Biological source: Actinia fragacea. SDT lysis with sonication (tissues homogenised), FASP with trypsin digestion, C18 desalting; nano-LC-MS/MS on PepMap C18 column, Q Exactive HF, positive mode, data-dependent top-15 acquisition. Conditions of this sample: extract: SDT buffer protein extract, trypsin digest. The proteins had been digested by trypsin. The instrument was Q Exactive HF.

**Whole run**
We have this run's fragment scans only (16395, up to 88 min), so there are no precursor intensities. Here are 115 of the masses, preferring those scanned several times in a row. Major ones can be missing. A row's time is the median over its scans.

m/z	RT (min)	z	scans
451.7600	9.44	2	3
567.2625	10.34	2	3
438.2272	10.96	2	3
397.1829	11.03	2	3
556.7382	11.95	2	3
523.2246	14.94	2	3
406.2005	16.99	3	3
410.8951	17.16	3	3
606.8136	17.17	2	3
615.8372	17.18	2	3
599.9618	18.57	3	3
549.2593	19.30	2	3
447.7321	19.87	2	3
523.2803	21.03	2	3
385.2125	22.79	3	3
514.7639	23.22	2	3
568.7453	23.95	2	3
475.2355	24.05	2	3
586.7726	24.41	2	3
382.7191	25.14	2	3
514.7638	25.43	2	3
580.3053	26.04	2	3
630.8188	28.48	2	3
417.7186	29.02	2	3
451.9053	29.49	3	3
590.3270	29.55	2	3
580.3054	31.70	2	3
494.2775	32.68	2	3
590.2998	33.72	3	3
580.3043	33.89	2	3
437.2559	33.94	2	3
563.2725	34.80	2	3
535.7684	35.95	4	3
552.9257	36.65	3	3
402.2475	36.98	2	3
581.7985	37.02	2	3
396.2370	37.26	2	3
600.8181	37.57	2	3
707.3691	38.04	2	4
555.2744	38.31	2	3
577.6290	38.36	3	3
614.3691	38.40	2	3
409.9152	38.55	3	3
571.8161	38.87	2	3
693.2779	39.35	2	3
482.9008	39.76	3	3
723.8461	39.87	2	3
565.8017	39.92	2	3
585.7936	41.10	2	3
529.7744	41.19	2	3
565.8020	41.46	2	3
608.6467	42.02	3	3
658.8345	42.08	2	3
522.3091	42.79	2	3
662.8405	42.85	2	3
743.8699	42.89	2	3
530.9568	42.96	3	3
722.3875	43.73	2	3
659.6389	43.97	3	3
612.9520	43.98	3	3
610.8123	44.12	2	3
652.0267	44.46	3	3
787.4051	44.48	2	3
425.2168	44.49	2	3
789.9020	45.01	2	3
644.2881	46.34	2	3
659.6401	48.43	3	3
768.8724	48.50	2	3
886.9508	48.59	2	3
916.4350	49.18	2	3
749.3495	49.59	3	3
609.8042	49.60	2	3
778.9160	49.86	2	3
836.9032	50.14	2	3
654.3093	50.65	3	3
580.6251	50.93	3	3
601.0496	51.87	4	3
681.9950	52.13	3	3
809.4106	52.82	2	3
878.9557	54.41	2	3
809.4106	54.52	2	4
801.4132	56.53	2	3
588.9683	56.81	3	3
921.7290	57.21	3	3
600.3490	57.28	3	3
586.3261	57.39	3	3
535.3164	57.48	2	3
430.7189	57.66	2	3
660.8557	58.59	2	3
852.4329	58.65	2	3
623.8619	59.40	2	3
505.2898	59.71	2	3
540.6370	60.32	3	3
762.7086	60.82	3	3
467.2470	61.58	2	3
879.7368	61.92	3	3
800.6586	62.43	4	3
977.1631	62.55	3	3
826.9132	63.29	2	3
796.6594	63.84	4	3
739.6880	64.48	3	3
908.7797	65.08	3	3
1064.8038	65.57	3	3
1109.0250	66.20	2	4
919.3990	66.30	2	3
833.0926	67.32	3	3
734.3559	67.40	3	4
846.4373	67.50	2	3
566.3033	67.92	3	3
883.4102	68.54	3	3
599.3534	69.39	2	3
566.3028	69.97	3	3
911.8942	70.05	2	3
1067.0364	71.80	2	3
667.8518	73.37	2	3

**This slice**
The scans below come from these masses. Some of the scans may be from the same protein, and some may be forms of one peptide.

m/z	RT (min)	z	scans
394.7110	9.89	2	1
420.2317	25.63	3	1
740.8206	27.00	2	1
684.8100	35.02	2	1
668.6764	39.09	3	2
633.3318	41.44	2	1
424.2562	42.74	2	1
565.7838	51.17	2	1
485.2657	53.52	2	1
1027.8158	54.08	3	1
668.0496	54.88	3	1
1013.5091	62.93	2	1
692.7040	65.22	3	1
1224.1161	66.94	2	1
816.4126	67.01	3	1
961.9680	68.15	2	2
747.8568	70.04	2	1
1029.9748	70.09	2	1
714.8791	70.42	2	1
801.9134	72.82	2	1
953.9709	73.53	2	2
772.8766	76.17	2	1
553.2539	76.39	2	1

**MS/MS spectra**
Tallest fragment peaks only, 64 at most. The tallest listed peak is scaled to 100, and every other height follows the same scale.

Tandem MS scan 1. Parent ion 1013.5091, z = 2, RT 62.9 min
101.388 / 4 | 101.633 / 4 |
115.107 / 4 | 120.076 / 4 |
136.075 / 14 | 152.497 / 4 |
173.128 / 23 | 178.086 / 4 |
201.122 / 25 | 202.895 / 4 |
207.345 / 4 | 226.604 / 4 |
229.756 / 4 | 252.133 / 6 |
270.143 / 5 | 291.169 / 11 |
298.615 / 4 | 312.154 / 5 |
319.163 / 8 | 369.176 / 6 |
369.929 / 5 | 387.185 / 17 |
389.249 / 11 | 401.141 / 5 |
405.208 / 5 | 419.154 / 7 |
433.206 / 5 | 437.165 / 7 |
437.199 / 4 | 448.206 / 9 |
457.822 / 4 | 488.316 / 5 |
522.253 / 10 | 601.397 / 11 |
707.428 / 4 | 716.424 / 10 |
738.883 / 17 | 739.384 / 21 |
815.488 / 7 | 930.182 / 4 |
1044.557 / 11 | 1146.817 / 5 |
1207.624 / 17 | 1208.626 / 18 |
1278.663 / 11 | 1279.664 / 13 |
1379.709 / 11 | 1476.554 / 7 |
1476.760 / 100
Top hit: SIEGYPTAYNDVDLVTIR 99%
Source protein: Isocitrate dehydrogenase [NAD] subunit, mitochondrial (LOC116307492, A0A6P8J9X2, Actinia tenebrosa)
Assignments: y13 1476.760 | b2 201.122 | a2 173.128 | y13++ 13C 739.384 | y10 13C 1208.626 | y13++ 738.883 | b4 387.185 | y10 1207.624 | immonium Y 136.075 | y11 13C 1279.664 | y3 389.249 | y5 601.397 | y9 1044.557 | y12 1379.709 | y11 1278.663 | y6 716.424 | y7 815.488 | b4-H2O 369.176 | PTA-H2O internal 252.133 | y4 488.316 | b3-H2O 312.154 | PTA internal 270.143 | YPTA internal 433.206

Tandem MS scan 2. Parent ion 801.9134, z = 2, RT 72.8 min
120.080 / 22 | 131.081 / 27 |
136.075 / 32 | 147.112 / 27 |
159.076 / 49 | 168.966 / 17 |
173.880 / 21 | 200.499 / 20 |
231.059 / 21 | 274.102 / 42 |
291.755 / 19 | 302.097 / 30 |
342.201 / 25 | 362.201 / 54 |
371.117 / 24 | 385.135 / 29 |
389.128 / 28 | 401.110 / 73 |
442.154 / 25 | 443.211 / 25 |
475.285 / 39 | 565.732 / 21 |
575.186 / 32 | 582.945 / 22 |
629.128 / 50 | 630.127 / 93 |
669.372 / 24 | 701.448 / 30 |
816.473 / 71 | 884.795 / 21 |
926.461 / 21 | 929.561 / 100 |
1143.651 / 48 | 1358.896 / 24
Top hit: SADDADVIDIIINTK 99%
Source protein: Endonuclease/exonuclease/phosphatase family domain-containing protein 1 (LOC116292565, A0A6P8HH86, Actinia tenebrosa)
Assignments: y8 929.561 | y7 816.473 | y3 362.201 | b2 159.076 | y10 1143.651 | b3 274.102 | y4 475.285 | b6 575.186 | ADD internal 302.097 | y6 701.448 | b4 389.128 | a2 131.081 | y1 147.112 | DVID internal 443.211 | IDI internal 342.201 | b5-H2O 442.154 | b4-H2O 371.117 | DD internal 231.059

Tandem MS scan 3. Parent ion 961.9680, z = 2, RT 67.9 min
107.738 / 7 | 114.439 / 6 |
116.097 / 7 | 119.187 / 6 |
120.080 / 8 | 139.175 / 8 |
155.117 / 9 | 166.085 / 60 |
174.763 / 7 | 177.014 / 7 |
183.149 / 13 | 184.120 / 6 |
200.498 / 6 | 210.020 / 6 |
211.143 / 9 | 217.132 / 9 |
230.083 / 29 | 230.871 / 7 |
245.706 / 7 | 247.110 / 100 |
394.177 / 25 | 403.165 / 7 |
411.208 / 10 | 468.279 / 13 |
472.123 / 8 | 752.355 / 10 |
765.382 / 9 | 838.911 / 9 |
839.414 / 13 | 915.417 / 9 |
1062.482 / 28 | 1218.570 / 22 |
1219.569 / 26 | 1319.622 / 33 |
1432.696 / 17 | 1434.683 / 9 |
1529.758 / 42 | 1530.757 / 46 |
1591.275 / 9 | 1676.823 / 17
Top hit: VM(ox)FPLTGVFYNEQYAK 99%
Source protein: Uncharacterized protein LOC116294986 (LOC116294986, A0A6P8HTI4, Actinia tenebrosa)
Assignments: b2 247.110 | y13 13C 1530.757 | y13 1529.758 | y11 1319.622 | y8 1062.482 | y10 13C 1219.569 | b3 394.177 | y10 1218.570 | y14 1676.823 | y12 1432.696 | PLTGV internal 468.279 | PL-CO internal 183.149 | y14++ 13C 839.414 | y6 752.355 | PL internal 211.143 | y13++ 765.382 | y7 915.417 | y14++ 838.911 | immonium F 120.080

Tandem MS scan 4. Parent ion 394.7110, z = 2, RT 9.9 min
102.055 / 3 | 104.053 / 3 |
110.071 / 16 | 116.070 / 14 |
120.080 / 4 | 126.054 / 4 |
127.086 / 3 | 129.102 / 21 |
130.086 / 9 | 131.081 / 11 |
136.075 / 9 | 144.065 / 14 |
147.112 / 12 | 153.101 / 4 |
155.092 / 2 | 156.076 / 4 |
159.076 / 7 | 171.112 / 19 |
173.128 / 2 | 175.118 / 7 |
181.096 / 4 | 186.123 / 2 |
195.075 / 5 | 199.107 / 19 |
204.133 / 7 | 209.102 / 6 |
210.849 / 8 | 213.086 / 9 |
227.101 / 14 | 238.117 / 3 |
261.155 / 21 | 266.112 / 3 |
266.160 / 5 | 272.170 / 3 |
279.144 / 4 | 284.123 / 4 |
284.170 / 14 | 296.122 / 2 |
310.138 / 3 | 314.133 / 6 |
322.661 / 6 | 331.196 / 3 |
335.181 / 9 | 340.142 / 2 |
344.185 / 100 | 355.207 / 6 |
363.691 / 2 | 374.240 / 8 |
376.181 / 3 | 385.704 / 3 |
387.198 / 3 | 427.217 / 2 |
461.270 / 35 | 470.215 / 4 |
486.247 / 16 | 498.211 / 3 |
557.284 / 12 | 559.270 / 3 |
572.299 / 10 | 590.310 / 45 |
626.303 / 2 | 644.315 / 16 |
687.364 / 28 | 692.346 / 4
Top hit: TPESLGGK 99%
Source protein: Betaine--homocysteine S-methyltransferase 1-like isoform X1 (LOC116297504, A0A6P8I1E8, Actinia tenebrosa)
Assignments: y7++ 344.185 | y6 590.310 | y5 461.270 | y7 687.364 | y3 261.155 | y1-H2O 129.102 | a2 171.112 | b2 199.107 | PE internal 227.101 | y1 147.112 | y6-H2O 572.299 | y7-H2O++ 335.181 | y1-NH3 130.086 | y4 374.240 | y2 204.133 | PES internal 314.133 | b2-H2O 181.096 | immonium E 102.055 | b3-H2O 310.138 | precursor-H2O++ 385.704 | PESL internal 427.217 | y2-H2O 186.123 | PES-H2O internal 296.122

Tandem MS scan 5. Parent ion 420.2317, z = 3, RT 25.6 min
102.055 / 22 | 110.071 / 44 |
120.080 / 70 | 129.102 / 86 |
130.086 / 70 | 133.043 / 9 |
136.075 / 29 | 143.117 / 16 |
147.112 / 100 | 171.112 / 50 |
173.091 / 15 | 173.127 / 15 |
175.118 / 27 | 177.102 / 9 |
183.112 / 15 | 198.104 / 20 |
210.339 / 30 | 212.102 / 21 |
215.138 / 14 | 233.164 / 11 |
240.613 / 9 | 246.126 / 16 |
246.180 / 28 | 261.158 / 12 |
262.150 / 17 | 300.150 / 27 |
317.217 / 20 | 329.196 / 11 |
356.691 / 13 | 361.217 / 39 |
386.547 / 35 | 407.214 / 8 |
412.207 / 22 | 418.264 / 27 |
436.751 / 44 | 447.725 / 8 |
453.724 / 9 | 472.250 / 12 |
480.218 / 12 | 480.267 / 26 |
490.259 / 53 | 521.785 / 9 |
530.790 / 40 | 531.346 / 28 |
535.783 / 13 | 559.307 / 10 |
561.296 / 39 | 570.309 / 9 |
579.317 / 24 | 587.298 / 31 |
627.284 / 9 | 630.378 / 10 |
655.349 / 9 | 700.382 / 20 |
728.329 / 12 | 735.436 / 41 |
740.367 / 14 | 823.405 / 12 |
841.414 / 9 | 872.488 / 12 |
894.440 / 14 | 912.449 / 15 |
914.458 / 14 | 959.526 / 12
Top hit: TPTSHGFLTAVK 99%
Source protein: Uncharacterized protein LOC116294986 (LOC116294986, A0A6P8HTI4, Actinia tenebrosa)
Assignments: y1 147.112 | y1-H2O 129.102 | y1-NH3 130.086 | immonium F 120.080 | a2 171.112 | immonium H 110.071 | y8++ 436.751 | y7 735.436 | y10++ 530.790 | y11+++ 386.547 | y5 531.346 | y2 246.180 | y4 418.264 | y9++ 480.267 | y11++ 579.317 | b8-H2O++ 412.207 | y3 317.217 | TA internal 173.091 | LT internal 215.138 | y9 959.526 | b8-H2O 823.405 | PTSHG internal 480.218 | y8 872.488 | b7 728.329 | FL internal 261.158 | FL-CO internal 233.164 | b8 841.414 | PTSHGF internal 627.284 | y10-H2O++ 521.785 | y11-H2O++ 570.309

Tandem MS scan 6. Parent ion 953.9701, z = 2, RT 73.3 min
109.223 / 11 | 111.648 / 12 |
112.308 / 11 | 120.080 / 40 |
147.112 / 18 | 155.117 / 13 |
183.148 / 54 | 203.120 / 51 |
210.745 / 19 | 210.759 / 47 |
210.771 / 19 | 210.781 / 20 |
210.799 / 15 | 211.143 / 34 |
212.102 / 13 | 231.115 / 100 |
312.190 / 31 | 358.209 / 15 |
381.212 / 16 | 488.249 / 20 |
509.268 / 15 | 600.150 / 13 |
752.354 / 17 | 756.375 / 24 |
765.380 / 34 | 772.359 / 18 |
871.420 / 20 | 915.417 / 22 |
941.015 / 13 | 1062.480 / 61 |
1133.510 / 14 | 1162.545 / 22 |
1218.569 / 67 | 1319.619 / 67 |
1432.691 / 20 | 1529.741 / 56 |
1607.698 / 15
Against scan 3, this peptide measures about 16.00 Da lighter. Shared peaks include that scan's y6, y7, y8, y10, y11, y12, y13 and y13++. Shifted by that mass: that scan's b2 to 231.115.
Top hit: VMFPLTGVFYNEQYAK 99%
Source protein: Uncharacterized protein LOC116294986 (LOC116294986, A0A6P8HTI4, Actinia tenebrosa)
Assignments: b2 231.115 | y10 1218.569 | y11 1319.619 | y8 1062.480 | y13 1529.741 | PL-CO internal 183.148 | a2 203.120 | immonium F 120.080 | y13++ 765.380 | PL internal 211.143 | PLT internal 312.190 | y13-H2O++ 756.375 | y7 915.417 | y12 1432.691 | y1 147.112 | y6 752.354 | y3 381.212 | y4 509.268 | FPL internal 358.209

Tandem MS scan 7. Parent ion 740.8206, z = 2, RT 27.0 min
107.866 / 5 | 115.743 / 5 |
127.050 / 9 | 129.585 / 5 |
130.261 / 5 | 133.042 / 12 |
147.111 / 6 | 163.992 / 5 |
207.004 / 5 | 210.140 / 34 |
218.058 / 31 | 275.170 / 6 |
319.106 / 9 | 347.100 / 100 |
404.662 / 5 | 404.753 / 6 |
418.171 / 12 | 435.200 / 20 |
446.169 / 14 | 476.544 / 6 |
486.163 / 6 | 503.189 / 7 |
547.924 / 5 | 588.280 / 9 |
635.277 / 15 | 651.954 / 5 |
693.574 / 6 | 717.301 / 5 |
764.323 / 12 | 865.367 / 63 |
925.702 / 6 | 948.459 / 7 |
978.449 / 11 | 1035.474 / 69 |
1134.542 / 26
Top hit: no confident match

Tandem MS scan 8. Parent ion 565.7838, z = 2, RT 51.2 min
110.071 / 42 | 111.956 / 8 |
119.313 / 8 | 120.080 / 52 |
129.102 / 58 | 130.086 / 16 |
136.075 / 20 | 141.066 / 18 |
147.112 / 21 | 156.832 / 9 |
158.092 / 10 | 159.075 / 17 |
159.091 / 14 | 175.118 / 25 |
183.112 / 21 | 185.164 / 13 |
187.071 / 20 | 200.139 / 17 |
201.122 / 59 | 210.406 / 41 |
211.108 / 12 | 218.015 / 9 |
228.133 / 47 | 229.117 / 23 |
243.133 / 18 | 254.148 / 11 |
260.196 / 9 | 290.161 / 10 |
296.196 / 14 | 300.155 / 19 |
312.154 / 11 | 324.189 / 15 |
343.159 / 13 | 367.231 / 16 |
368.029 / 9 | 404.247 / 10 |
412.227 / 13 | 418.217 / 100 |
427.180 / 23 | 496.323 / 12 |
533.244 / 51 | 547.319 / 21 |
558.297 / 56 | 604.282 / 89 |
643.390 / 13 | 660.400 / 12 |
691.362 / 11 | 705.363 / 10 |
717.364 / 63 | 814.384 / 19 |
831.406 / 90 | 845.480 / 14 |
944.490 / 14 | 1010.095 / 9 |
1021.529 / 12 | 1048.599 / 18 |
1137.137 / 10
Top hit: ADINLADWGR 99%
Source protein: Adenosylhomocysteinase (LOC116299112, A0A6P8I4X0, Actinia tenebrosa)
Assignments: y3 418.217 | y7 831.406 | y5 604.282 | y6 717.364 | y4 533.244 | y1 175.118 | b2 187.071 | b3 300.155 | y7-NH3 814.384 | a2 159.075 | y8 944.490 | immonium W 159.091 | DIN internal 343.159 | y1-NH3 158.092

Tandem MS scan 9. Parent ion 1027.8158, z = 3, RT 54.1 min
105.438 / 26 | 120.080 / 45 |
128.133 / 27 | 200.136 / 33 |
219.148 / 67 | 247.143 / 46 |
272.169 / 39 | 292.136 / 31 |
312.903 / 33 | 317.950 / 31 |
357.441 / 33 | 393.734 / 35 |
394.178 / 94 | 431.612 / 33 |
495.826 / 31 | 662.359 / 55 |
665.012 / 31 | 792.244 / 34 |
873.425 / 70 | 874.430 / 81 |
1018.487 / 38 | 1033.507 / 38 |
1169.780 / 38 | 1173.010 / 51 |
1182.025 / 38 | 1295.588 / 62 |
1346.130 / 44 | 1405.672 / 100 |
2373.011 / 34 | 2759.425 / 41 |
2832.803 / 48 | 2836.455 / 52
Top hit: FVM(ox)VNIQDDEEPKDPQFQQDGGYIPR 90%
Source protein: Thioredoxin domain-containing protein 12-like (LOC116293063, A0A6P8HUN3, Actinia tenebrosa)
Assignments: y12 1405.672 | b3 394.178 | y15++ 873.425 | a2 219.148 | y6 662.359 | y20-NH3++ 1173.010 | b2 247.143 | immonium F 120.080 | y2 272.169 | y9 1033.507

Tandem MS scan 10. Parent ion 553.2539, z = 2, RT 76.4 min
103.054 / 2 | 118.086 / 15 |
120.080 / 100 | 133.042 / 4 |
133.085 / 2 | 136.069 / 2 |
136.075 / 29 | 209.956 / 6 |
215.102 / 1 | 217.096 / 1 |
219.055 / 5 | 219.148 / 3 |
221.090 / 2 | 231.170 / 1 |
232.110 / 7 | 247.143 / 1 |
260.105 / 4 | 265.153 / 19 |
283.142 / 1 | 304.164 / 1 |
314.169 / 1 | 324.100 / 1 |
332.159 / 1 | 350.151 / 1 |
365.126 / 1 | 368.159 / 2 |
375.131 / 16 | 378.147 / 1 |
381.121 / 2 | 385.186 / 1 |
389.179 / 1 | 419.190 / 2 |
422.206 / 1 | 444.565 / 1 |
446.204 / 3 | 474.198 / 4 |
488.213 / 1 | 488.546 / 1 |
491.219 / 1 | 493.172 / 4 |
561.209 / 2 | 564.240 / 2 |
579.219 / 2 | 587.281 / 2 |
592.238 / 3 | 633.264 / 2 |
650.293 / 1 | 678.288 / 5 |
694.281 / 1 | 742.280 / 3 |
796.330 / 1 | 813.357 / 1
Top hit: C(cam)VDVFGYFV 99%
Source protein: Uncharacterized protein LOC116294986 (LOC116294986, A0A6P8HTI4, Actinia tenebrosa)
Assignments: immonium F 120.080 | immonium Y 136.075 | y2 265.153 | b3 375.131 | y1 118.086 | a2 232.110 | b6 678.288 | b2 260.105 | b4 474.198 | a1 133.042 | a4 446.204 | FGY internal 368.159 | DVFG internal 419.190 | GY internal 221.090 | VFG internal 304.164 | y2-H2O 247.143 | a6 650.293 | VD internal 215.102 | VDV internal 314.169

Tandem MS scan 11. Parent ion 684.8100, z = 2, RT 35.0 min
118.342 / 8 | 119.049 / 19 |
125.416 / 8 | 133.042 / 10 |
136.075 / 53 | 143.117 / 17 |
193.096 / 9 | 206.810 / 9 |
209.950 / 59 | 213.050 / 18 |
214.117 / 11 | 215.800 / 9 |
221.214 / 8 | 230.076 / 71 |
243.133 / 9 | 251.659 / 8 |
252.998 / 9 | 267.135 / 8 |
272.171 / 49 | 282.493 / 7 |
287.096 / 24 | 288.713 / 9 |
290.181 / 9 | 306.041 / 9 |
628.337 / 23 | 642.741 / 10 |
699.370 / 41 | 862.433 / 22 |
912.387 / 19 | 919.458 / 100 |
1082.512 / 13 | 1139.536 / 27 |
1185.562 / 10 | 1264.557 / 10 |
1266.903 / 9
Top hit: NDGYGYANIEPR 99%
Source protein: gamma-glutamylcyclotransferase (LOC116287196, A0A6P8H2P5, Actinia tenebrosa)
Assignments: y8 919.458 | b2 230.076 | immonium Y 136.075 | y2 272.171 | y6 699.370 | y10 1139.536 | b3 287.096 | y5 628.337 | y7 862.433 | b2-NH3 213.050 | y9 1082.512 | IE internal 243.133

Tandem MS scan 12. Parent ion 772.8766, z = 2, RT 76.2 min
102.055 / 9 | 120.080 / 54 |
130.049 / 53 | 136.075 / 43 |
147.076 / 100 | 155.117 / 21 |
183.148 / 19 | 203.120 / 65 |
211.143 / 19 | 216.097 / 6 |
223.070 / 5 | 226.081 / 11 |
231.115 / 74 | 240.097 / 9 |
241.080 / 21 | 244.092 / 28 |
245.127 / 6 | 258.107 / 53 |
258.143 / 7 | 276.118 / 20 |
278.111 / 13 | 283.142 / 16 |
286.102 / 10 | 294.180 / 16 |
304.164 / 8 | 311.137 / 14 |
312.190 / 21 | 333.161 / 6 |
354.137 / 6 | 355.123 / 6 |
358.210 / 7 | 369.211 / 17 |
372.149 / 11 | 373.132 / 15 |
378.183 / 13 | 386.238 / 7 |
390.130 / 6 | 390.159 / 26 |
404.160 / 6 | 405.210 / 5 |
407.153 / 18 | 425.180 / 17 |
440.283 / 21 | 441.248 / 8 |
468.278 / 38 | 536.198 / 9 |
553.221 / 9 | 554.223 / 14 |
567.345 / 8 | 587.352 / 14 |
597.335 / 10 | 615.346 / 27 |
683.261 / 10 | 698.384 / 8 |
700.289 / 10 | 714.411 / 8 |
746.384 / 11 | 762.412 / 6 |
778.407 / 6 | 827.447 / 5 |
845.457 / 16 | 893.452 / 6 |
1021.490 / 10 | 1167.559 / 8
Compared with scan 6, the neutral mass is about 362.19 Da lighter. Recurring here: scan 6's b2. Shifted by that mass: scan 6's y4 to 147.076 (y1 here), y6 to 390.159 (y3 here), y7 to 553.221 (y4 here), y8 to 700.289 (y5 here), y13 to 1167.559 (y10 here).
Top hit: VMFPLTGVFYNEQ 99%
Source protein: Uncharacterized protein LOC116294986 (LOC116294986, A0A6P8HTI4, Actinia tenebrosa)
Assignments: y1 147.076 | b2 231.115 | a2 203.120 | immonium F 120.080 | y1-NH3 130.049 | y2-H2O 258.107 | immonium Y 136.075 | PLTGV internal 468.278 | NE internal 244.092 | PLTGVF internal 615.346 | y3 390.159 | PLT internal 312.190 | y2 276.118 | PL-CO internal 183.148 | PL internal 211.143 | YNE internal 407.153 | PLTG internal 369.211 | FYN internal 425.180 | PLT-H2O internal 294.180 | FY-CO internal 283.142 | b8 845.457 | y3-NH3 373.132 | FY internal 311.137 | FYNE internal 554.223 | YN internal 278.111 | b3 378.183 | y3-H2O 372.149 | b7 746.384 | NE-H2O internal 226.081 | y5-NH3 683.261 | y5 700.289 | immonium E 102.055 | y4-NH3 536.198 | y4 553.221 | y10 1167.559 | GVF internal 304.164 | FPL internal 358.210 | TGV internal 258.143 | FP internal 245.127 | NE-CO internal 216.097 | TGVF internal 405.210 | b8-H2O 827.447

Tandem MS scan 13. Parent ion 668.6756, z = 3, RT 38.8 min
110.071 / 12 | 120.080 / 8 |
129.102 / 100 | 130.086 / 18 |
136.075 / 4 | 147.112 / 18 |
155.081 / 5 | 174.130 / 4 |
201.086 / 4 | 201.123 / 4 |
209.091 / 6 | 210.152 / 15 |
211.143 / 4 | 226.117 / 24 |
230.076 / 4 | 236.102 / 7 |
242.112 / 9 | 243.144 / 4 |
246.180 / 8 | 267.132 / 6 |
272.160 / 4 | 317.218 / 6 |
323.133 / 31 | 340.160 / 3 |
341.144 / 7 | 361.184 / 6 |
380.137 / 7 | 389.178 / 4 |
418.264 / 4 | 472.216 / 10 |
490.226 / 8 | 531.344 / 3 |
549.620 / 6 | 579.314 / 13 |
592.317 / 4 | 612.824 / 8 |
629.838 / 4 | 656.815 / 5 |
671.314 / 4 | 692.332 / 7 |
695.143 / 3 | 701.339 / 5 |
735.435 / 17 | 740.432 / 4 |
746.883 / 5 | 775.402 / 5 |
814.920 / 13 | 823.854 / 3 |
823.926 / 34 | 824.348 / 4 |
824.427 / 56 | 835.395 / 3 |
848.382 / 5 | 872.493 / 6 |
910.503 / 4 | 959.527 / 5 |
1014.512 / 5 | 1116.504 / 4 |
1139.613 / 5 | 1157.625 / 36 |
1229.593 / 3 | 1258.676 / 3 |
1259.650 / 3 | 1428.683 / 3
Relative to scan 5, the neutral mass is about 745.33 Da heavier. The peaks in common include that scan's y2, y3, y4, y5, y7, y8, y9 and y11++.
Top hit: DNKPGSFTPTSHGFLTAVK 99%
Source protein: Uncharacterized protein LOC116294986 (LOC116294986, A0A6P8HTI4, Actinia tenebrosa)
Assignments: y1-H2O 129.102 | y16++ 13C 824.427 | y11 1157.625 | y16++ 823.926 | y1-NH3 130.086 | y1 147.112 | y7 735.435 | y11++ 579.314 | y16-H2O++ 814.920 | immonium H 110.071 | PGS internal 242.112 | PGSFT internal 490.226 | y2 246.180 | immonium F 120.080 | b3-NH3 341.144 | y3 317.218 | y8 872.493 | y16+++ 549.620 | y14++ 746.883 | y11-H2O 1139.613 | y9 959.527 | y15++ 775.402 | y17+++ 592.317 | y12++ 629.838 | y4 418.264 | TAV internal 272.160 | PGSF internal 389.178 | b2 230.076 | y4-NH3++ 201.123 | b3-H2O 340.160 | y12 1258.676 | y5 531.344 | b16-H2O++ 835.395

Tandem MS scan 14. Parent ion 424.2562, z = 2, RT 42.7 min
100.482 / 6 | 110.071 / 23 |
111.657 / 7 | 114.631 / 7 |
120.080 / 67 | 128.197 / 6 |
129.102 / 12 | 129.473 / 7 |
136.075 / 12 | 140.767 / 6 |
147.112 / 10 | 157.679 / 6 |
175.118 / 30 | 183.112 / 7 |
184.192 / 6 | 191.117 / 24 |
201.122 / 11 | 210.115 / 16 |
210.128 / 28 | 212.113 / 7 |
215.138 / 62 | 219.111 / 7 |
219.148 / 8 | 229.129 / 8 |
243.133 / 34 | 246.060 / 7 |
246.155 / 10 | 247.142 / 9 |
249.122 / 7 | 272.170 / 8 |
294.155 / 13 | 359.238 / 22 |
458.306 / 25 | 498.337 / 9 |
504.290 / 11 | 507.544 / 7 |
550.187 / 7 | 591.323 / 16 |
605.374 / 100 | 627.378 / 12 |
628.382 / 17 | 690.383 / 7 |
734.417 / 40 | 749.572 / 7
Top hit: IEFVIAR 99%
Source protein: ADAM10 endopeptidase (LOC116308772, A0A6P8J5X0, Actinia tenebrosa)
Assignments: y5 605.374 | immonium F 120.080 | a2 215.138 | y6 734.417 | b2 243.133 | y1 175.118 | y4 458.306 | y3 359.238 | y2 246.155 | FV internal 247.142 | FV-CO internal 219.148 | y2-NH3 229.129

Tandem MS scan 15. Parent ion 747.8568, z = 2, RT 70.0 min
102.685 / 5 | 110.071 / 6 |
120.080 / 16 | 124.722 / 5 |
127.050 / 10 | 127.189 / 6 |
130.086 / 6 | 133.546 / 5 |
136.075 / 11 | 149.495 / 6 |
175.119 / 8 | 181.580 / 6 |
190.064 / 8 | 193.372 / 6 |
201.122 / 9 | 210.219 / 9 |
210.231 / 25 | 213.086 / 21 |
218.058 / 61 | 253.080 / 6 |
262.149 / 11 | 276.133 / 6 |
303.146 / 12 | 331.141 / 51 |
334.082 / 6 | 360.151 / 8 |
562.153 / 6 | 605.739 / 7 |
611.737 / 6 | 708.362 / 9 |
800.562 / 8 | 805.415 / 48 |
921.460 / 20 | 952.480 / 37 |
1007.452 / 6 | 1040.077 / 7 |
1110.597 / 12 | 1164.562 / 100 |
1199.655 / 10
Top hit: C(cam)GLPDFPFGLESR 99%
Source protein: Betaine--homocysteine S-methyltransferase 1-like isoform X1 (LOC116297504, A0A6P8I1E8, Actinia tenebrosa)
Assignments: y10 1164.562 | b2 218.058 | b3 331.141 | y7 805.415 | y8 952.480 | PD internal 213.086 | immonium F 120.080 | a3 303.146 | y2 262.149 | y6 708.362 | y1 175.119 | PDF internal 360.151 | a2 190.064

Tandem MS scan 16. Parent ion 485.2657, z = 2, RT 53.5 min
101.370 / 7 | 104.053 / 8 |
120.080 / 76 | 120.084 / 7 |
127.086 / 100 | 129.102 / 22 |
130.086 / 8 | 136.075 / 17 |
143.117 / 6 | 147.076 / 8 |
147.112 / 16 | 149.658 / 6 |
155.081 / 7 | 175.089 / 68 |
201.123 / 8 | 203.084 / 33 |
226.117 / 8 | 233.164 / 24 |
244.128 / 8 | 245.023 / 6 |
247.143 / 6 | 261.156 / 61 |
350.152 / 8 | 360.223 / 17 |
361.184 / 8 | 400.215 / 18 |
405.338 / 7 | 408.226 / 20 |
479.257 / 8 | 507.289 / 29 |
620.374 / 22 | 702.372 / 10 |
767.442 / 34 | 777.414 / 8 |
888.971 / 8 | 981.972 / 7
Top hit: AMFLFVNK 99%
Source protein: Gamma-aminobutyric acid receptor-associated protein-like 2 (LOC116286733, A0A6P8H9M3, Actinia tenebrosa)
Assignments: immonium F 120.080 | a2 175.089 | y2 261.156 | y6 767.442 | b2 203.084 | y4 507.289 | y1-H2O 129.102 | y5 620.374 | FLF internal 408.226 | y3 360.223 | y1 147.112 | FVN internal 361.184 | b3 350.152 | y1-NH3 130.086 | y2-NH3 244.128 | immonium M 104.053 | FV internal 247.143

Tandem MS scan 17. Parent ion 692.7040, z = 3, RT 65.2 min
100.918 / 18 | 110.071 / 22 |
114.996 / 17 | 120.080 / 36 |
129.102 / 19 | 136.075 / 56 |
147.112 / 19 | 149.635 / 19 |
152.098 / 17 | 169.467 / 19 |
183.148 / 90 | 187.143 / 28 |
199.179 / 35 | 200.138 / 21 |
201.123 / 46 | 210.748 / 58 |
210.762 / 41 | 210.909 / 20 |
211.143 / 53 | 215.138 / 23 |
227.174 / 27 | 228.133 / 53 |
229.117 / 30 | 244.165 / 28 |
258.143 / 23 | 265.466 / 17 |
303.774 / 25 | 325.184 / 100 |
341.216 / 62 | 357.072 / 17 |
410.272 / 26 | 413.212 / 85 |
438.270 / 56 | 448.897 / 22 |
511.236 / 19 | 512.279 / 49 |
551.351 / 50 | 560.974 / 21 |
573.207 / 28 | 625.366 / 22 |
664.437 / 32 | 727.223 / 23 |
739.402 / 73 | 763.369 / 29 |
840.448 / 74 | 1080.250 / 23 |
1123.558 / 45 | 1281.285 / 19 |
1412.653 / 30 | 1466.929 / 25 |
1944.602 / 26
Top hit: PLNLILDDGGDLTNIVHEK 99%
Source protein: Adenosylhomocysteinase (LOC116299112, A0A6P8I4X0, Actinia tenebrosa)
Assignments: b3 325.184 | a2 183.148 | y3 413.212 | y7 840.448 | y6 739.402 | LNL internal 341.216 | b4 438.270 | LN internal 228.133 | b2 211.143 | b5 551.351 | y4 512.279 | LD-CO internal 201.123 | b11 1123.558 | LI-CO internal 199.179 | b6 664.437 | y13 1412.653 | LD internal 229.117 | y14++ 763.369 | LT-CO internal 187.143 | LI internal 227.174 | a4 410.272 | LT internal 215.138 | y2-H2O 258.143 | immonium H 110.071 | y5 625.366 | LN-CO internal 200.138 | y1-H2O 129.102 | y1 147.112

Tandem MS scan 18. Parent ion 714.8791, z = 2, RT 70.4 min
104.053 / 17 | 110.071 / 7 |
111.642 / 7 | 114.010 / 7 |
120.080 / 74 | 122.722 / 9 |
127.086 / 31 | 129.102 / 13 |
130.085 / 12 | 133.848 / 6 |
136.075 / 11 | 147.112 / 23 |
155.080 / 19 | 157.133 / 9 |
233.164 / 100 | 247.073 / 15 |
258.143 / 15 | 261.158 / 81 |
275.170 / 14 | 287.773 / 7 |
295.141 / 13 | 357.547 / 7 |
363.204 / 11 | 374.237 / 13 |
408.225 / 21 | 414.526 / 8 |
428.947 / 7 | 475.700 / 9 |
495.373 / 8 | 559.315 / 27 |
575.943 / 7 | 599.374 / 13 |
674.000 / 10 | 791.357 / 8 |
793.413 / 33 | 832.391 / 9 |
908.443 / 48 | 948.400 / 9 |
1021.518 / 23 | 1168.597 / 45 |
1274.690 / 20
Top hit: IFFLDSFGQVQK 99%
Source protein: Thioredoxin domain-containing protein 12-like (LOC116293063, A0A6P8HUN3, Actinia tenebrosa)
Assignments: a2 233.164 | b2 261.158 | immonium F 120.080 | y8 908.443 | y10 1168.597 | y7 793.413 | y5 559.315 | y1 147.112 | y9 1021.518 | b3 408.225 | y2-NH3 258.143 | y2 275.170 | y3 374.237 | y1-H2O 129.102 | FF internal 295.141 | y1-NH3 130.085

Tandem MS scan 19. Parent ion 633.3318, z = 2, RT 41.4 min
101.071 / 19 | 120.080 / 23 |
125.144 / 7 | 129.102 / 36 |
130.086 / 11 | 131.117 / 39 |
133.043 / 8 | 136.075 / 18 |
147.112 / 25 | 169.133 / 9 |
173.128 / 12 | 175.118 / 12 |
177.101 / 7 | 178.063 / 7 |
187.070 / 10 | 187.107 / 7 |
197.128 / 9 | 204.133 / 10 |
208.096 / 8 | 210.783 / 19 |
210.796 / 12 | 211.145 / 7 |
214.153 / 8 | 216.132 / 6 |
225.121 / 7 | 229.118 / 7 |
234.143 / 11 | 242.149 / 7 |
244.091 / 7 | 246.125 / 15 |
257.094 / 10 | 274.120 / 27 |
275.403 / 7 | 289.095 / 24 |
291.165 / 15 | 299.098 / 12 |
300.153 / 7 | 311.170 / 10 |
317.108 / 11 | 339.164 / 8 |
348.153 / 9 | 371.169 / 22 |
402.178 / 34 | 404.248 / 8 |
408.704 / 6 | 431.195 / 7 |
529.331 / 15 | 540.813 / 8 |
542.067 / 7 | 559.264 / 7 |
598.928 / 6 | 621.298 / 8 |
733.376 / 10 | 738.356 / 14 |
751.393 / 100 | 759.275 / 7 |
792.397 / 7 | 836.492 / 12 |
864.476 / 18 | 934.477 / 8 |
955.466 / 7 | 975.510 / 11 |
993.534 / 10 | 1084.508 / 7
Top hit: IC(cam)QIPSYLSGK 99%
Source protein: Betaine--homocysteine S-methyltransferase 1-like isoform X1 (LOC116297504, A0A6P8I1E8, Actinia tenebrosa)
Assignments: y7 751.393 | y1-H2O 129.102 | b3 402.178 | b2 274.120 | y1 147.112 | immonium Q 101.071 | immonium Y 136.075 | y8 864.476 | a2 246.125 | y3 291.165 | y9-NH3 975.510 | y1-NH3 130.086 | y2 204.133 | PSY internal 348.153 | immonium C(cam) 133.043 | y4 404.248 | y2-NH3 187.107

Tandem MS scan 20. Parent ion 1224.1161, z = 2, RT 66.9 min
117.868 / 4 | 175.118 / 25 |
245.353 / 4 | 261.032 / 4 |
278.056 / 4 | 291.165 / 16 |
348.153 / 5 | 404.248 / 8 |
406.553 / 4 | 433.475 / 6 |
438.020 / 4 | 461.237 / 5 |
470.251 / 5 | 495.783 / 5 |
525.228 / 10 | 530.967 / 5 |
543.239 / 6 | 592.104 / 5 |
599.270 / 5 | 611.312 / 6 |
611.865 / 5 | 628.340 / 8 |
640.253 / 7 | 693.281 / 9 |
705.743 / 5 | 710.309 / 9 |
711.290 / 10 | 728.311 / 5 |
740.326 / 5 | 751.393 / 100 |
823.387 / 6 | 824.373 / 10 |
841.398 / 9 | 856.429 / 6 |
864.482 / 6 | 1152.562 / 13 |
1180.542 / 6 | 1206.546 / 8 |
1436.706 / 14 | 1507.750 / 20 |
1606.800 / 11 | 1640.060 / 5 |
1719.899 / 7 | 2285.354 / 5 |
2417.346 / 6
Relative to scan 19, the neutral mass is about 1181.57 Da heavier. Recurring here: scan 19's y3, y4, y7 and y8.
Top hit: EVANEGGALVAGNIC(cam)QIPSYLSGK 90%
Source protein: Betaine--homocysteine S-methyltransferase 1-like isoform X1 (LOC116297504, A0A6P8I1E8, Actinia tenebrosa)
Assignments: y7 751.393 | y14 1507.750 | y3 291.165 | y13 1436.706 | y10 1152.562 | y15 1606.800 | b9-NH3 824.373 | b5-H2O 525.228 | b8-NH3 711.290 | b9 841.398 | b8-H2O 710.309 | y4 404.248 | y16 1719.899 | b7-NH3 640.253 | b5 543.239 | b9-H2O 823.387 | y8 864.482 | b8 728.311 | PSY internal 348.153 | IPSY internal 461.237

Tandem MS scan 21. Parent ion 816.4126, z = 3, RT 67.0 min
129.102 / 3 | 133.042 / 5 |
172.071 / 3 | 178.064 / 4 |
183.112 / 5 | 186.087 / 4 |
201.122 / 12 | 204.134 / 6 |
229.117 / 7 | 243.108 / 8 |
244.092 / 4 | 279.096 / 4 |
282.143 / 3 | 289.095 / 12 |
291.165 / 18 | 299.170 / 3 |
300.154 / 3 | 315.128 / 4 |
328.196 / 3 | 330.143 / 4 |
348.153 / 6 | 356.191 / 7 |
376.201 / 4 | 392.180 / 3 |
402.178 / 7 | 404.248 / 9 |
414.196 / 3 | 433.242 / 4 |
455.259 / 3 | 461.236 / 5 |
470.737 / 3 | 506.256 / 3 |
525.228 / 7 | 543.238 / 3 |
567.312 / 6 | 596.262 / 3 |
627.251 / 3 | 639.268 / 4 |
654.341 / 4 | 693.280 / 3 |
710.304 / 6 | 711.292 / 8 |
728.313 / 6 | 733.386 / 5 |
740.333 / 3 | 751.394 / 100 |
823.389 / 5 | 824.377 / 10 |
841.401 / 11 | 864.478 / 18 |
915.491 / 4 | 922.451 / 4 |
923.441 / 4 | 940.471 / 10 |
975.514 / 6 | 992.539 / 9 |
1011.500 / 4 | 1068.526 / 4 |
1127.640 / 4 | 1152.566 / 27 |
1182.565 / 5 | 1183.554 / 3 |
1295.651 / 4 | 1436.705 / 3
Same neutral mass as scan 20, in a different charge state and at about the same time. The peaks in common include that scan's b8, b9, y3, y4, y7, y8, y10 and y13.
Top hit: EVANEGGALVAGNIC(cam)QIPSYLSGK 99%
Source protein: Betaine--homocysteine S-methyltransferase 1-like isoform X1 (LOC116297504, A0A6P8I1E8, Actinia tenebrosa)
Assignments: y7 751.394 | y10 1152.566 | y8 864.478 | y3 291.165 | a2 201.122 | C(cam)Q internal 289.095 | b9 841.401 | b9-NH3 824.377 | b10 940.471 | y4 404.248 | y9 992.539 | AGN internal 243.108 | b8-NH3 711.292 | b2 229.117 | IC(cam)Q internal 402.178 | b5-H2O 525.228 | AGNI internal 356.191 | b8-H2O 710.304 | PSY internal 348.153 | y9-NH3 975.514 | y2 204.134 | b8 728.313 | y5 567.312 | IPSY internal 461.236 | b13 1182.565 | b9-H2O 823.389 | immonium C(cam) 133.042 | y7-H2O 733.386 | y6 654.341 | AN internal 186.087 | PSY-H2O internal 330.143 | y7++ 376.201 | NE internal 244.092 | b10-H2O 922.451 | b14 1295.651 | b10-NH3 923.441 | b12 1068.526 | b11 1011.500 | ANE internal 315.128 | b7-H2O 639.268 | GN internal 172.071 | b3-H2O 282.143 | y1-H2O 129.102 | b5 543.238 | b3 300.154 | y13 1436.705 | GGAL internal 299.170 | b4 414.196

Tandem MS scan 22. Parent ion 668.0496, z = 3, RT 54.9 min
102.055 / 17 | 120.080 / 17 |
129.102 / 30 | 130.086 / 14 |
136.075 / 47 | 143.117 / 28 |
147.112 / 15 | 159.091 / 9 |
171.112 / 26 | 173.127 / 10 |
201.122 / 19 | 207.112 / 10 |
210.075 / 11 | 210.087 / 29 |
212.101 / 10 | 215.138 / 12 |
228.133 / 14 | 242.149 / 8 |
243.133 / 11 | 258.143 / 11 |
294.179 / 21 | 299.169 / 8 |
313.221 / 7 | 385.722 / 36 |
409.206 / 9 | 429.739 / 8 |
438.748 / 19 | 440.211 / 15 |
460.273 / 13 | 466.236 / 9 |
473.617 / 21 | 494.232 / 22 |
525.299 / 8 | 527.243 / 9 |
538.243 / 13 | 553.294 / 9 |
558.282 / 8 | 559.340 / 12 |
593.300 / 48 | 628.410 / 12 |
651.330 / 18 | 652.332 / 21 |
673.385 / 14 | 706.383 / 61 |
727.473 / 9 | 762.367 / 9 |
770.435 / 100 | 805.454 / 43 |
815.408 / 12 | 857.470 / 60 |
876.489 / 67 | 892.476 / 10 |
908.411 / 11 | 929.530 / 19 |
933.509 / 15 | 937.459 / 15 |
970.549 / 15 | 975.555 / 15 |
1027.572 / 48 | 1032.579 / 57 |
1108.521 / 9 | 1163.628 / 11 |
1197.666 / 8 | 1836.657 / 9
Top hit: VAADHVIVAVGLSPNVELAK 99%
Source protein: Apoptosis-inducing factor 1, mitochondrial-like (LOC116299883, A0A6P8I7A9, Actinia tenebrosa)
Assignments: y7 770.435 | b9 876.489 | b7 706.383 | y8 857.470 | b11 1032.579 | b6 593.300 | y10 1027.572 | b8 805.454 | y7++ 385.722 | y1-H2O 129.102 | a2 143.117 | b2 171.112 | b5 494.232 | b9++ 438.748 | y2-NH3 201.122 | immonium E 102.055 | y9 970.549 | b10 975.555 | y1 147.112 | PNVE internal 440.211 | AVG internal 228.133 | y6 673.385 | y1-NH3 130.086 | y4 460.273 | EL-CO internal 215.138 | y5 559.340 | GLS internal 258.143 | EL internal 243.133 | PN internal 212.101 | a5 466.236 | PNVEL internal 553.294 | b3 242.149 | b9-H2O++ 429.739 | y12 1197.666 | y3-H2O 313.221

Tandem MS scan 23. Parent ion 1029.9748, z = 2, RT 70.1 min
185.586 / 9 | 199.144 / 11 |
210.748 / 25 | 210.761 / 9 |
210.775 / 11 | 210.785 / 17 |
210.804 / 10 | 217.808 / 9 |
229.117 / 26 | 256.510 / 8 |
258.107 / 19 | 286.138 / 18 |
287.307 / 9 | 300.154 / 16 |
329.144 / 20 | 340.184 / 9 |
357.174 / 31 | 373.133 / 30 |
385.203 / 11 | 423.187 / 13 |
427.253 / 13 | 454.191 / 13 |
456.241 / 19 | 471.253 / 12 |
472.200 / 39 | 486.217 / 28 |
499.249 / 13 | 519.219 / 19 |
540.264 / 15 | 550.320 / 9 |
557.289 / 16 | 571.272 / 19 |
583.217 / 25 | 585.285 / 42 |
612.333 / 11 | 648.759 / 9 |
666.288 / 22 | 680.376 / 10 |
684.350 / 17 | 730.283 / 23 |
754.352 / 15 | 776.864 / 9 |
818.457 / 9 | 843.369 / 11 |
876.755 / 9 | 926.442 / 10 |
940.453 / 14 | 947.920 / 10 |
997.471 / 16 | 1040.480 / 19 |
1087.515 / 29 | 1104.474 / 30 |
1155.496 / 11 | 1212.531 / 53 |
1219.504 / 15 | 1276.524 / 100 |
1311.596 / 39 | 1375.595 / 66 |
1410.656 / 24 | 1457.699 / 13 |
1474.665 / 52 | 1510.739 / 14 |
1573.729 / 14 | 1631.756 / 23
Top hit: LDAGEVVVGDGGFLFC(cam)M(ox)EK 99%
Source protein: Betaine--homocysteine S-methyltransferase 1-like isoform X1 (LOC116297504, A0A6P8I1E8, Actinia tenebrosa)
Assignments: y11 1276.524 | y12 1375.595 | y11-CH4SO 1212.531 | y13 1474.665 | b6 585.285 | y12-CH4SO 1311.596 | b4 357.174 | y9 1104.474 | DAGE internal 373.133 | b5 486.217 | b2 229.117 | y4 583.217 | y13-CH4SO 1410.656 | y5 730.283 | y5-CH4SO 666.288 | VGDG internal 329.144 | y4-CH4SO 519.219 | AGE internal 258.107 | y9-CH4SO 1040.480 | GEV internal 286.138 | b7 684.350 | b3 300.154 | a6 557.289 | y10 1219.504 | y14 1573.729 | EVVV internal 427.253 | y3 423.187 | GEVV internal 385.203 | y6 843.369 | y7-CH4SO 926.442

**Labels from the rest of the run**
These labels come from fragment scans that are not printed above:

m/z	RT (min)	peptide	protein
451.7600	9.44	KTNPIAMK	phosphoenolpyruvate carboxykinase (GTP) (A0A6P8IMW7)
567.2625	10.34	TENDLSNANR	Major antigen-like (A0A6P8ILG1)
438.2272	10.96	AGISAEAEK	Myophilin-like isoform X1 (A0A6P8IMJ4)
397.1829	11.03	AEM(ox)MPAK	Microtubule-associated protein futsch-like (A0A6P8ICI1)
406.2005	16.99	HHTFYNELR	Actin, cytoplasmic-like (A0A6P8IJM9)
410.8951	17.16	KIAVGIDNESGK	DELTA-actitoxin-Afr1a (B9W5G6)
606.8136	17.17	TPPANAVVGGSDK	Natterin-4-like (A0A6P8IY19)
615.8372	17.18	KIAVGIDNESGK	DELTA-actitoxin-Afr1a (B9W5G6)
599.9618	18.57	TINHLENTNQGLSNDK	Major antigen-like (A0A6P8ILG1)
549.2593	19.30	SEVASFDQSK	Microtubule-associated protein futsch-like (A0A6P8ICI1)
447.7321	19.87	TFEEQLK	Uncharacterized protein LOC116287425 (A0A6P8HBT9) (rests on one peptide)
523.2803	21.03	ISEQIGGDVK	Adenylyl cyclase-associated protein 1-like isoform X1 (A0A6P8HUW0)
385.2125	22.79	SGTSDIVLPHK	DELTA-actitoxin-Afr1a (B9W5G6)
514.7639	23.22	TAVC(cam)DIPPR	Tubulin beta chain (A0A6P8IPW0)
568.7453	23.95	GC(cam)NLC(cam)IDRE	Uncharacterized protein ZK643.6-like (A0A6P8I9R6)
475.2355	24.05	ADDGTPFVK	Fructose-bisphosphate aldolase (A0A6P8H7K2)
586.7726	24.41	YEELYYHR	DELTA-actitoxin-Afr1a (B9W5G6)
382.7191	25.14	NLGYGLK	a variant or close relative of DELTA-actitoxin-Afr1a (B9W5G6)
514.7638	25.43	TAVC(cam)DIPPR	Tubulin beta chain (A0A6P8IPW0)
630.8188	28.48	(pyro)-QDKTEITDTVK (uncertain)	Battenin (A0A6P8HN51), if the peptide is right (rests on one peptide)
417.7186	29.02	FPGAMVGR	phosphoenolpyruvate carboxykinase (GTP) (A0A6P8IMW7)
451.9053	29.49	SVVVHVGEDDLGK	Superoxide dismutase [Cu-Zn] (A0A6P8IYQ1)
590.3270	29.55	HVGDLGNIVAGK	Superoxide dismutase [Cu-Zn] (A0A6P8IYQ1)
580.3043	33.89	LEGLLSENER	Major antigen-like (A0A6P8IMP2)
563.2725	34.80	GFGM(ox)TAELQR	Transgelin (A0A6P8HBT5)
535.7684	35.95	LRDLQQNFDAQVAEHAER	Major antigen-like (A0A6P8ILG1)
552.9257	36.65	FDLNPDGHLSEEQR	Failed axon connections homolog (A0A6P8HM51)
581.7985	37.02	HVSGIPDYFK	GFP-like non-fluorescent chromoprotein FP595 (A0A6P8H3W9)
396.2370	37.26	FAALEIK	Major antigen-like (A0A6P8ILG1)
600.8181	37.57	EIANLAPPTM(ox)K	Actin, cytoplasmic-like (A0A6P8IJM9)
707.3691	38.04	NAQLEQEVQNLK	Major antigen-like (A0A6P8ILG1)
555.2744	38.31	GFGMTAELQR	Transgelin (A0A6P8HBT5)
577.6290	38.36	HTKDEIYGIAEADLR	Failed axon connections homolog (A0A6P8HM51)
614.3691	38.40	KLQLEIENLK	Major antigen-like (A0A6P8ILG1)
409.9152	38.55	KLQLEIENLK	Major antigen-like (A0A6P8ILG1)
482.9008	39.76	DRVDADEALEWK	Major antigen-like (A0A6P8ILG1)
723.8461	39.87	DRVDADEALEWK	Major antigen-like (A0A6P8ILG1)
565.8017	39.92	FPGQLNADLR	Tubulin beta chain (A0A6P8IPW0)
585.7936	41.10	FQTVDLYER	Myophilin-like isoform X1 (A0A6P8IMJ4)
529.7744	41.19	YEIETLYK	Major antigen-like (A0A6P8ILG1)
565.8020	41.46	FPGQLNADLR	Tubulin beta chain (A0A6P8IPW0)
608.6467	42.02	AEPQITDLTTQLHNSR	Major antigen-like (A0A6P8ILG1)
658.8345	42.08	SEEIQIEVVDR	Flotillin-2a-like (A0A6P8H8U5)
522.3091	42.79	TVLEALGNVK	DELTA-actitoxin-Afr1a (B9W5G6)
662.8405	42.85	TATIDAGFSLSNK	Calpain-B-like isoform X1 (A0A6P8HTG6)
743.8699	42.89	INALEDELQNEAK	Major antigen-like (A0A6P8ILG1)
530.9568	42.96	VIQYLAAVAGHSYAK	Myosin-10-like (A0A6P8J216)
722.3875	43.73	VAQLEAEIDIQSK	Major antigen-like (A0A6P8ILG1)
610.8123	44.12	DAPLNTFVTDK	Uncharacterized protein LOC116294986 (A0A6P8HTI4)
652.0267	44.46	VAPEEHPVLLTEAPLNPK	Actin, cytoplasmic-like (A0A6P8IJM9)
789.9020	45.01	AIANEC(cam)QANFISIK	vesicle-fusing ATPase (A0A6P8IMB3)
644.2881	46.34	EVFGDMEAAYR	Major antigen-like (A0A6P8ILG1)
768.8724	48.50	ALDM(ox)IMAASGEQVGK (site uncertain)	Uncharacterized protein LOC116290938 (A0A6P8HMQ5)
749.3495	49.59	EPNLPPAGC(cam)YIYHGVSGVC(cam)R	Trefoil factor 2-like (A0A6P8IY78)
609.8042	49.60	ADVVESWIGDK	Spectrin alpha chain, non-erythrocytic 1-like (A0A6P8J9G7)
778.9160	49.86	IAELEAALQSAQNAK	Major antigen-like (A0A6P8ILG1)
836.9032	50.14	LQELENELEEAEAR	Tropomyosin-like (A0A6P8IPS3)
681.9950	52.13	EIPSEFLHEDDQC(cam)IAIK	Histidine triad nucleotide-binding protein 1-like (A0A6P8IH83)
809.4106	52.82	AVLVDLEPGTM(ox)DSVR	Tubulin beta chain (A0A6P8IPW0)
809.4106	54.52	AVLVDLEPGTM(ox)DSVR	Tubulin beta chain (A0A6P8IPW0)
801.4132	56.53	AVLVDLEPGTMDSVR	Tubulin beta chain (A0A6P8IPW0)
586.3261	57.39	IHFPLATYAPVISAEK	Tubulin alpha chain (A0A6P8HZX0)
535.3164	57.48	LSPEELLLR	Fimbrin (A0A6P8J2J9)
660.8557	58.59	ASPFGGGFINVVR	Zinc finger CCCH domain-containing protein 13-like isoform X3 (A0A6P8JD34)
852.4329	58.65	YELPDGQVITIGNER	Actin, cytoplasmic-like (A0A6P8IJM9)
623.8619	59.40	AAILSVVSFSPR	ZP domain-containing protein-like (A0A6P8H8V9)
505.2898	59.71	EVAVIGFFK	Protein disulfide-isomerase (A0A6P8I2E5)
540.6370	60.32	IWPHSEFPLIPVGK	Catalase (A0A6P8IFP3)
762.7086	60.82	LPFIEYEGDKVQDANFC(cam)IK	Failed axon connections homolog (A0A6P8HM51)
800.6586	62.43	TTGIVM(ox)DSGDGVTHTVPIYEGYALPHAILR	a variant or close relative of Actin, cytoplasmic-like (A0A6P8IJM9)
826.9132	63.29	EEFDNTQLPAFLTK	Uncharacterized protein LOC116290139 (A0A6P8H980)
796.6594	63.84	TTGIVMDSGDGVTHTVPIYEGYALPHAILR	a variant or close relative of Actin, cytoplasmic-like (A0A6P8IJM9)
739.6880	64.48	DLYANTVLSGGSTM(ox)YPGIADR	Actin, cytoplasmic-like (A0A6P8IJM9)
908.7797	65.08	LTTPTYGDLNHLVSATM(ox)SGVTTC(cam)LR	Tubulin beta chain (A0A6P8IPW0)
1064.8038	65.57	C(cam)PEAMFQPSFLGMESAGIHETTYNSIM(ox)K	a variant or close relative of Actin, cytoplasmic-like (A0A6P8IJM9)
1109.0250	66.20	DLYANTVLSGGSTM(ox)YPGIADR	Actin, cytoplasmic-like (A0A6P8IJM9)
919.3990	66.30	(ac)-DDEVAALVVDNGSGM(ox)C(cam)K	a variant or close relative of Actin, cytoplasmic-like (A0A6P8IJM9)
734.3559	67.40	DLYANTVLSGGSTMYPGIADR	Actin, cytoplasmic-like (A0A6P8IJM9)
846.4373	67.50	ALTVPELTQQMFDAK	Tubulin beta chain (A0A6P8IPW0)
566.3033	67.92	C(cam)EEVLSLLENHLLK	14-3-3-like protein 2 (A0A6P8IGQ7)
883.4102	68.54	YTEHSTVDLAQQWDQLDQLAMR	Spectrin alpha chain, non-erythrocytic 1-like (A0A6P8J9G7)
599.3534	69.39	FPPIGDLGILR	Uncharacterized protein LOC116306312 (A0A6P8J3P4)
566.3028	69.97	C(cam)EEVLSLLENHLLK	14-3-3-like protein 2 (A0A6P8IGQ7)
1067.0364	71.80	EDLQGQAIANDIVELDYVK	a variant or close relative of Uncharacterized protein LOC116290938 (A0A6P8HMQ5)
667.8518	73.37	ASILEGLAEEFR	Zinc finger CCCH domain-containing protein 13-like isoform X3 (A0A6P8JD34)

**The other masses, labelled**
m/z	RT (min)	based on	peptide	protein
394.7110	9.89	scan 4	TPESLGGK	Betaine--homocysteine S-methyltransferase 1-like isoform X1 (A0A6P8I1E8)
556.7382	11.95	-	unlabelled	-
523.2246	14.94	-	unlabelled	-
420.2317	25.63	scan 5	TPTSHGFLTAVK	Uncharacterized protein LOC116294986 (A0A6P8HTI4)
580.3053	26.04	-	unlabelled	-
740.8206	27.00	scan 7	unlabelled	-
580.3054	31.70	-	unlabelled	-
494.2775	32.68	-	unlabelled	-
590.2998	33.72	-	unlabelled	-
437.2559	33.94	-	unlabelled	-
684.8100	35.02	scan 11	NDGYGYANIEPR	gamma-glutamylcyclotransferase (A0A6P8H2P5)
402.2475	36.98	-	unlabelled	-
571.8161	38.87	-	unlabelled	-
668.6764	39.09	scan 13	DNKPGSFTPTSHGFLTAVK	Uncharacterized protein LOC116294986 (A0A6P8HTI4)
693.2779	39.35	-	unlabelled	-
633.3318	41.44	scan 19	IC(cam)QIPSYLSGK	Betaine--homocysteine S-methyltransferase 1-like isoform X1 (A0A6P8I1E8)
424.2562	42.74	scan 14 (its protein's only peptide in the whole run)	IEFVIAR	ADAM10 endopeptidase (A0A6P8J5X0) (rests on one peptide)
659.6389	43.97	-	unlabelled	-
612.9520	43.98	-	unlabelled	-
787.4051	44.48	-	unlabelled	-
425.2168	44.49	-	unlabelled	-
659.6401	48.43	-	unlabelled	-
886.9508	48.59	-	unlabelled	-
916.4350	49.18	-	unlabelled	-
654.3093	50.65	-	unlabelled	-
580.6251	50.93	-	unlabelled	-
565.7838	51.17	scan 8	ADINLADWGR	Adenosylhomocysteinase (A0A6P8I4X0)
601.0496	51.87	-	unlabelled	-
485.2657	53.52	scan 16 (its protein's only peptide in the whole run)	AMFLFVNK	Gamma-aminobutyric acid receptor-associated protein-like 2 (A0A6P8H9M3) (rests on one peptide)
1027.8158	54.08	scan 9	FVM(ox)VNIQDDEEPKDPQFQQDGGYIPR	Thioredoxin domain-containing protein 12-like (A0A6P8HUN3)
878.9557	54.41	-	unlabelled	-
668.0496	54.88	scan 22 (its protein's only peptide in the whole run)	VAADHVIVAVGLSPNVELAK	Apoptosis-inducing factor 1, mitochondrial-like (A0A6P8I7A9) (rests on one peptide)
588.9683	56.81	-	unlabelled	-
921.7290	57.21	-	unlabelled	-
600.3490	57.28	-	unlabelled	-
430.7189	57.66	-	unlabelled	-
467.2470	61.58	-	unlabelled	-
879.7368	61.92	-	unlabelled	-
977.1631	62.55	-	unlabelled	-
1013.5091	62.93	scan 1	SIEGYPTAYNDVDLVTIR	Isocitrate dehydrogenase [NAD] subunit, mitochondrial (A0A6P8J9X2)
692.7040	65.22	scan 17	PLNLILDDGGDLTNIVHEK	Adenosylhomocysteinase (A0A6P8I4X0)
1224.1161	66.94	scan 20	EVANEGGALVAGNIC(cam)QIPSYLSGK	Betaine--homocysteine S-methyltransferase 1-like isoform X1 (A0A6P8I1E8)
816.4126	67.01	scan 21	EVANEGGALVAGNIC(cam)QIPSYLSGK	Betaine--homocysteine S-methyltransferase 1-like isoform X1 (A0A6P8I1E8)
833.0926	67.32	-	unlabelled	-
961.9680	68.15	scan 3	VM(ox)FPLTGVFYNEQYAK	Uncharacterized protein LOC116294986 (A0A6P8HTI4)
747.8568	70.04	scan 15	C(cam)GLPDFPFGLESR	Betaine--homocysteine S-methyltransferase 1-like isoform X1 (A0A6P8I1E8)
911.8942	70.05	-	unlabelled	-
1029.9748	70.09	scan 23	LDAGEVVVGDGGFLFC(cam)M(ox)EK	Betaine--homocysteine S-methyltransferase 1-like isoform X1 (A0A6P8I1E8)
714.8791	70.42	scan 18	IFFLDSFGQVQK	Thioredoxin domain-containing protein 12-like (A0A6P8HUN3)
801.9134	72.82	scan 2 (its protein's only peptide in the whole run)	SADDADVIDIIINTK	Endonuclease/exonuclease/phosphatase family domain-containing protein 1 (A0A6P8HH86) (rests on one peptide)
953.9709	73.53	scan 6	VMFPLTGVFYNEQYAK	Uncharacterized protein LOC116294986 (A0A6P8HTI4)
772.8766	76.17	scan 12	VMFPLTGVFYNEQ	Uncharacterized protein LOC116294986 (A0A6P8HTI4)
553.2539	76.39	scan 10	C(cam)VDVFGYFV	Uncharacterized protein LOC116294986 (A0A6P8HTI4)

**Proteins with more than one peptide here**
- Scans 3, 5, 6, 10, 12 and 13: 5 peptides of Uncharacterized protein LOC116294986 (LOC116294986, A0A6P8HTI4, Actinia tenebrosa). These scans cover residues 44-62, 107-122 and 179-187 of its 187 residues.
- Scans 4, 15, 19, 20, 21 and 23: 5 peptides of Betaine--homocysteine S-methyltransferase 1-like isoform X1 (LOC116297504, A0A6P8I1E8, Actinia tenebrosa). These scans cover residues 11-29, 102-125, 246-253 and 259-271 of its 408 residues.
- Scans 8 and 17: 2 peptides of Adenosylhomocysteinase (LOC116299112, A0A6P8I4X0, Actinia tenebrosa). These scans cover residues 12-21 and 127-145 of its 434 residues.
- Scans 9 and 18: 2 peptides of Thioredoxin domain-containing protein 12-like (LOC116293063, A0A6P8HUN3, Actinia tenebrosa). These scans cover residues 96-133 of its 175 residues.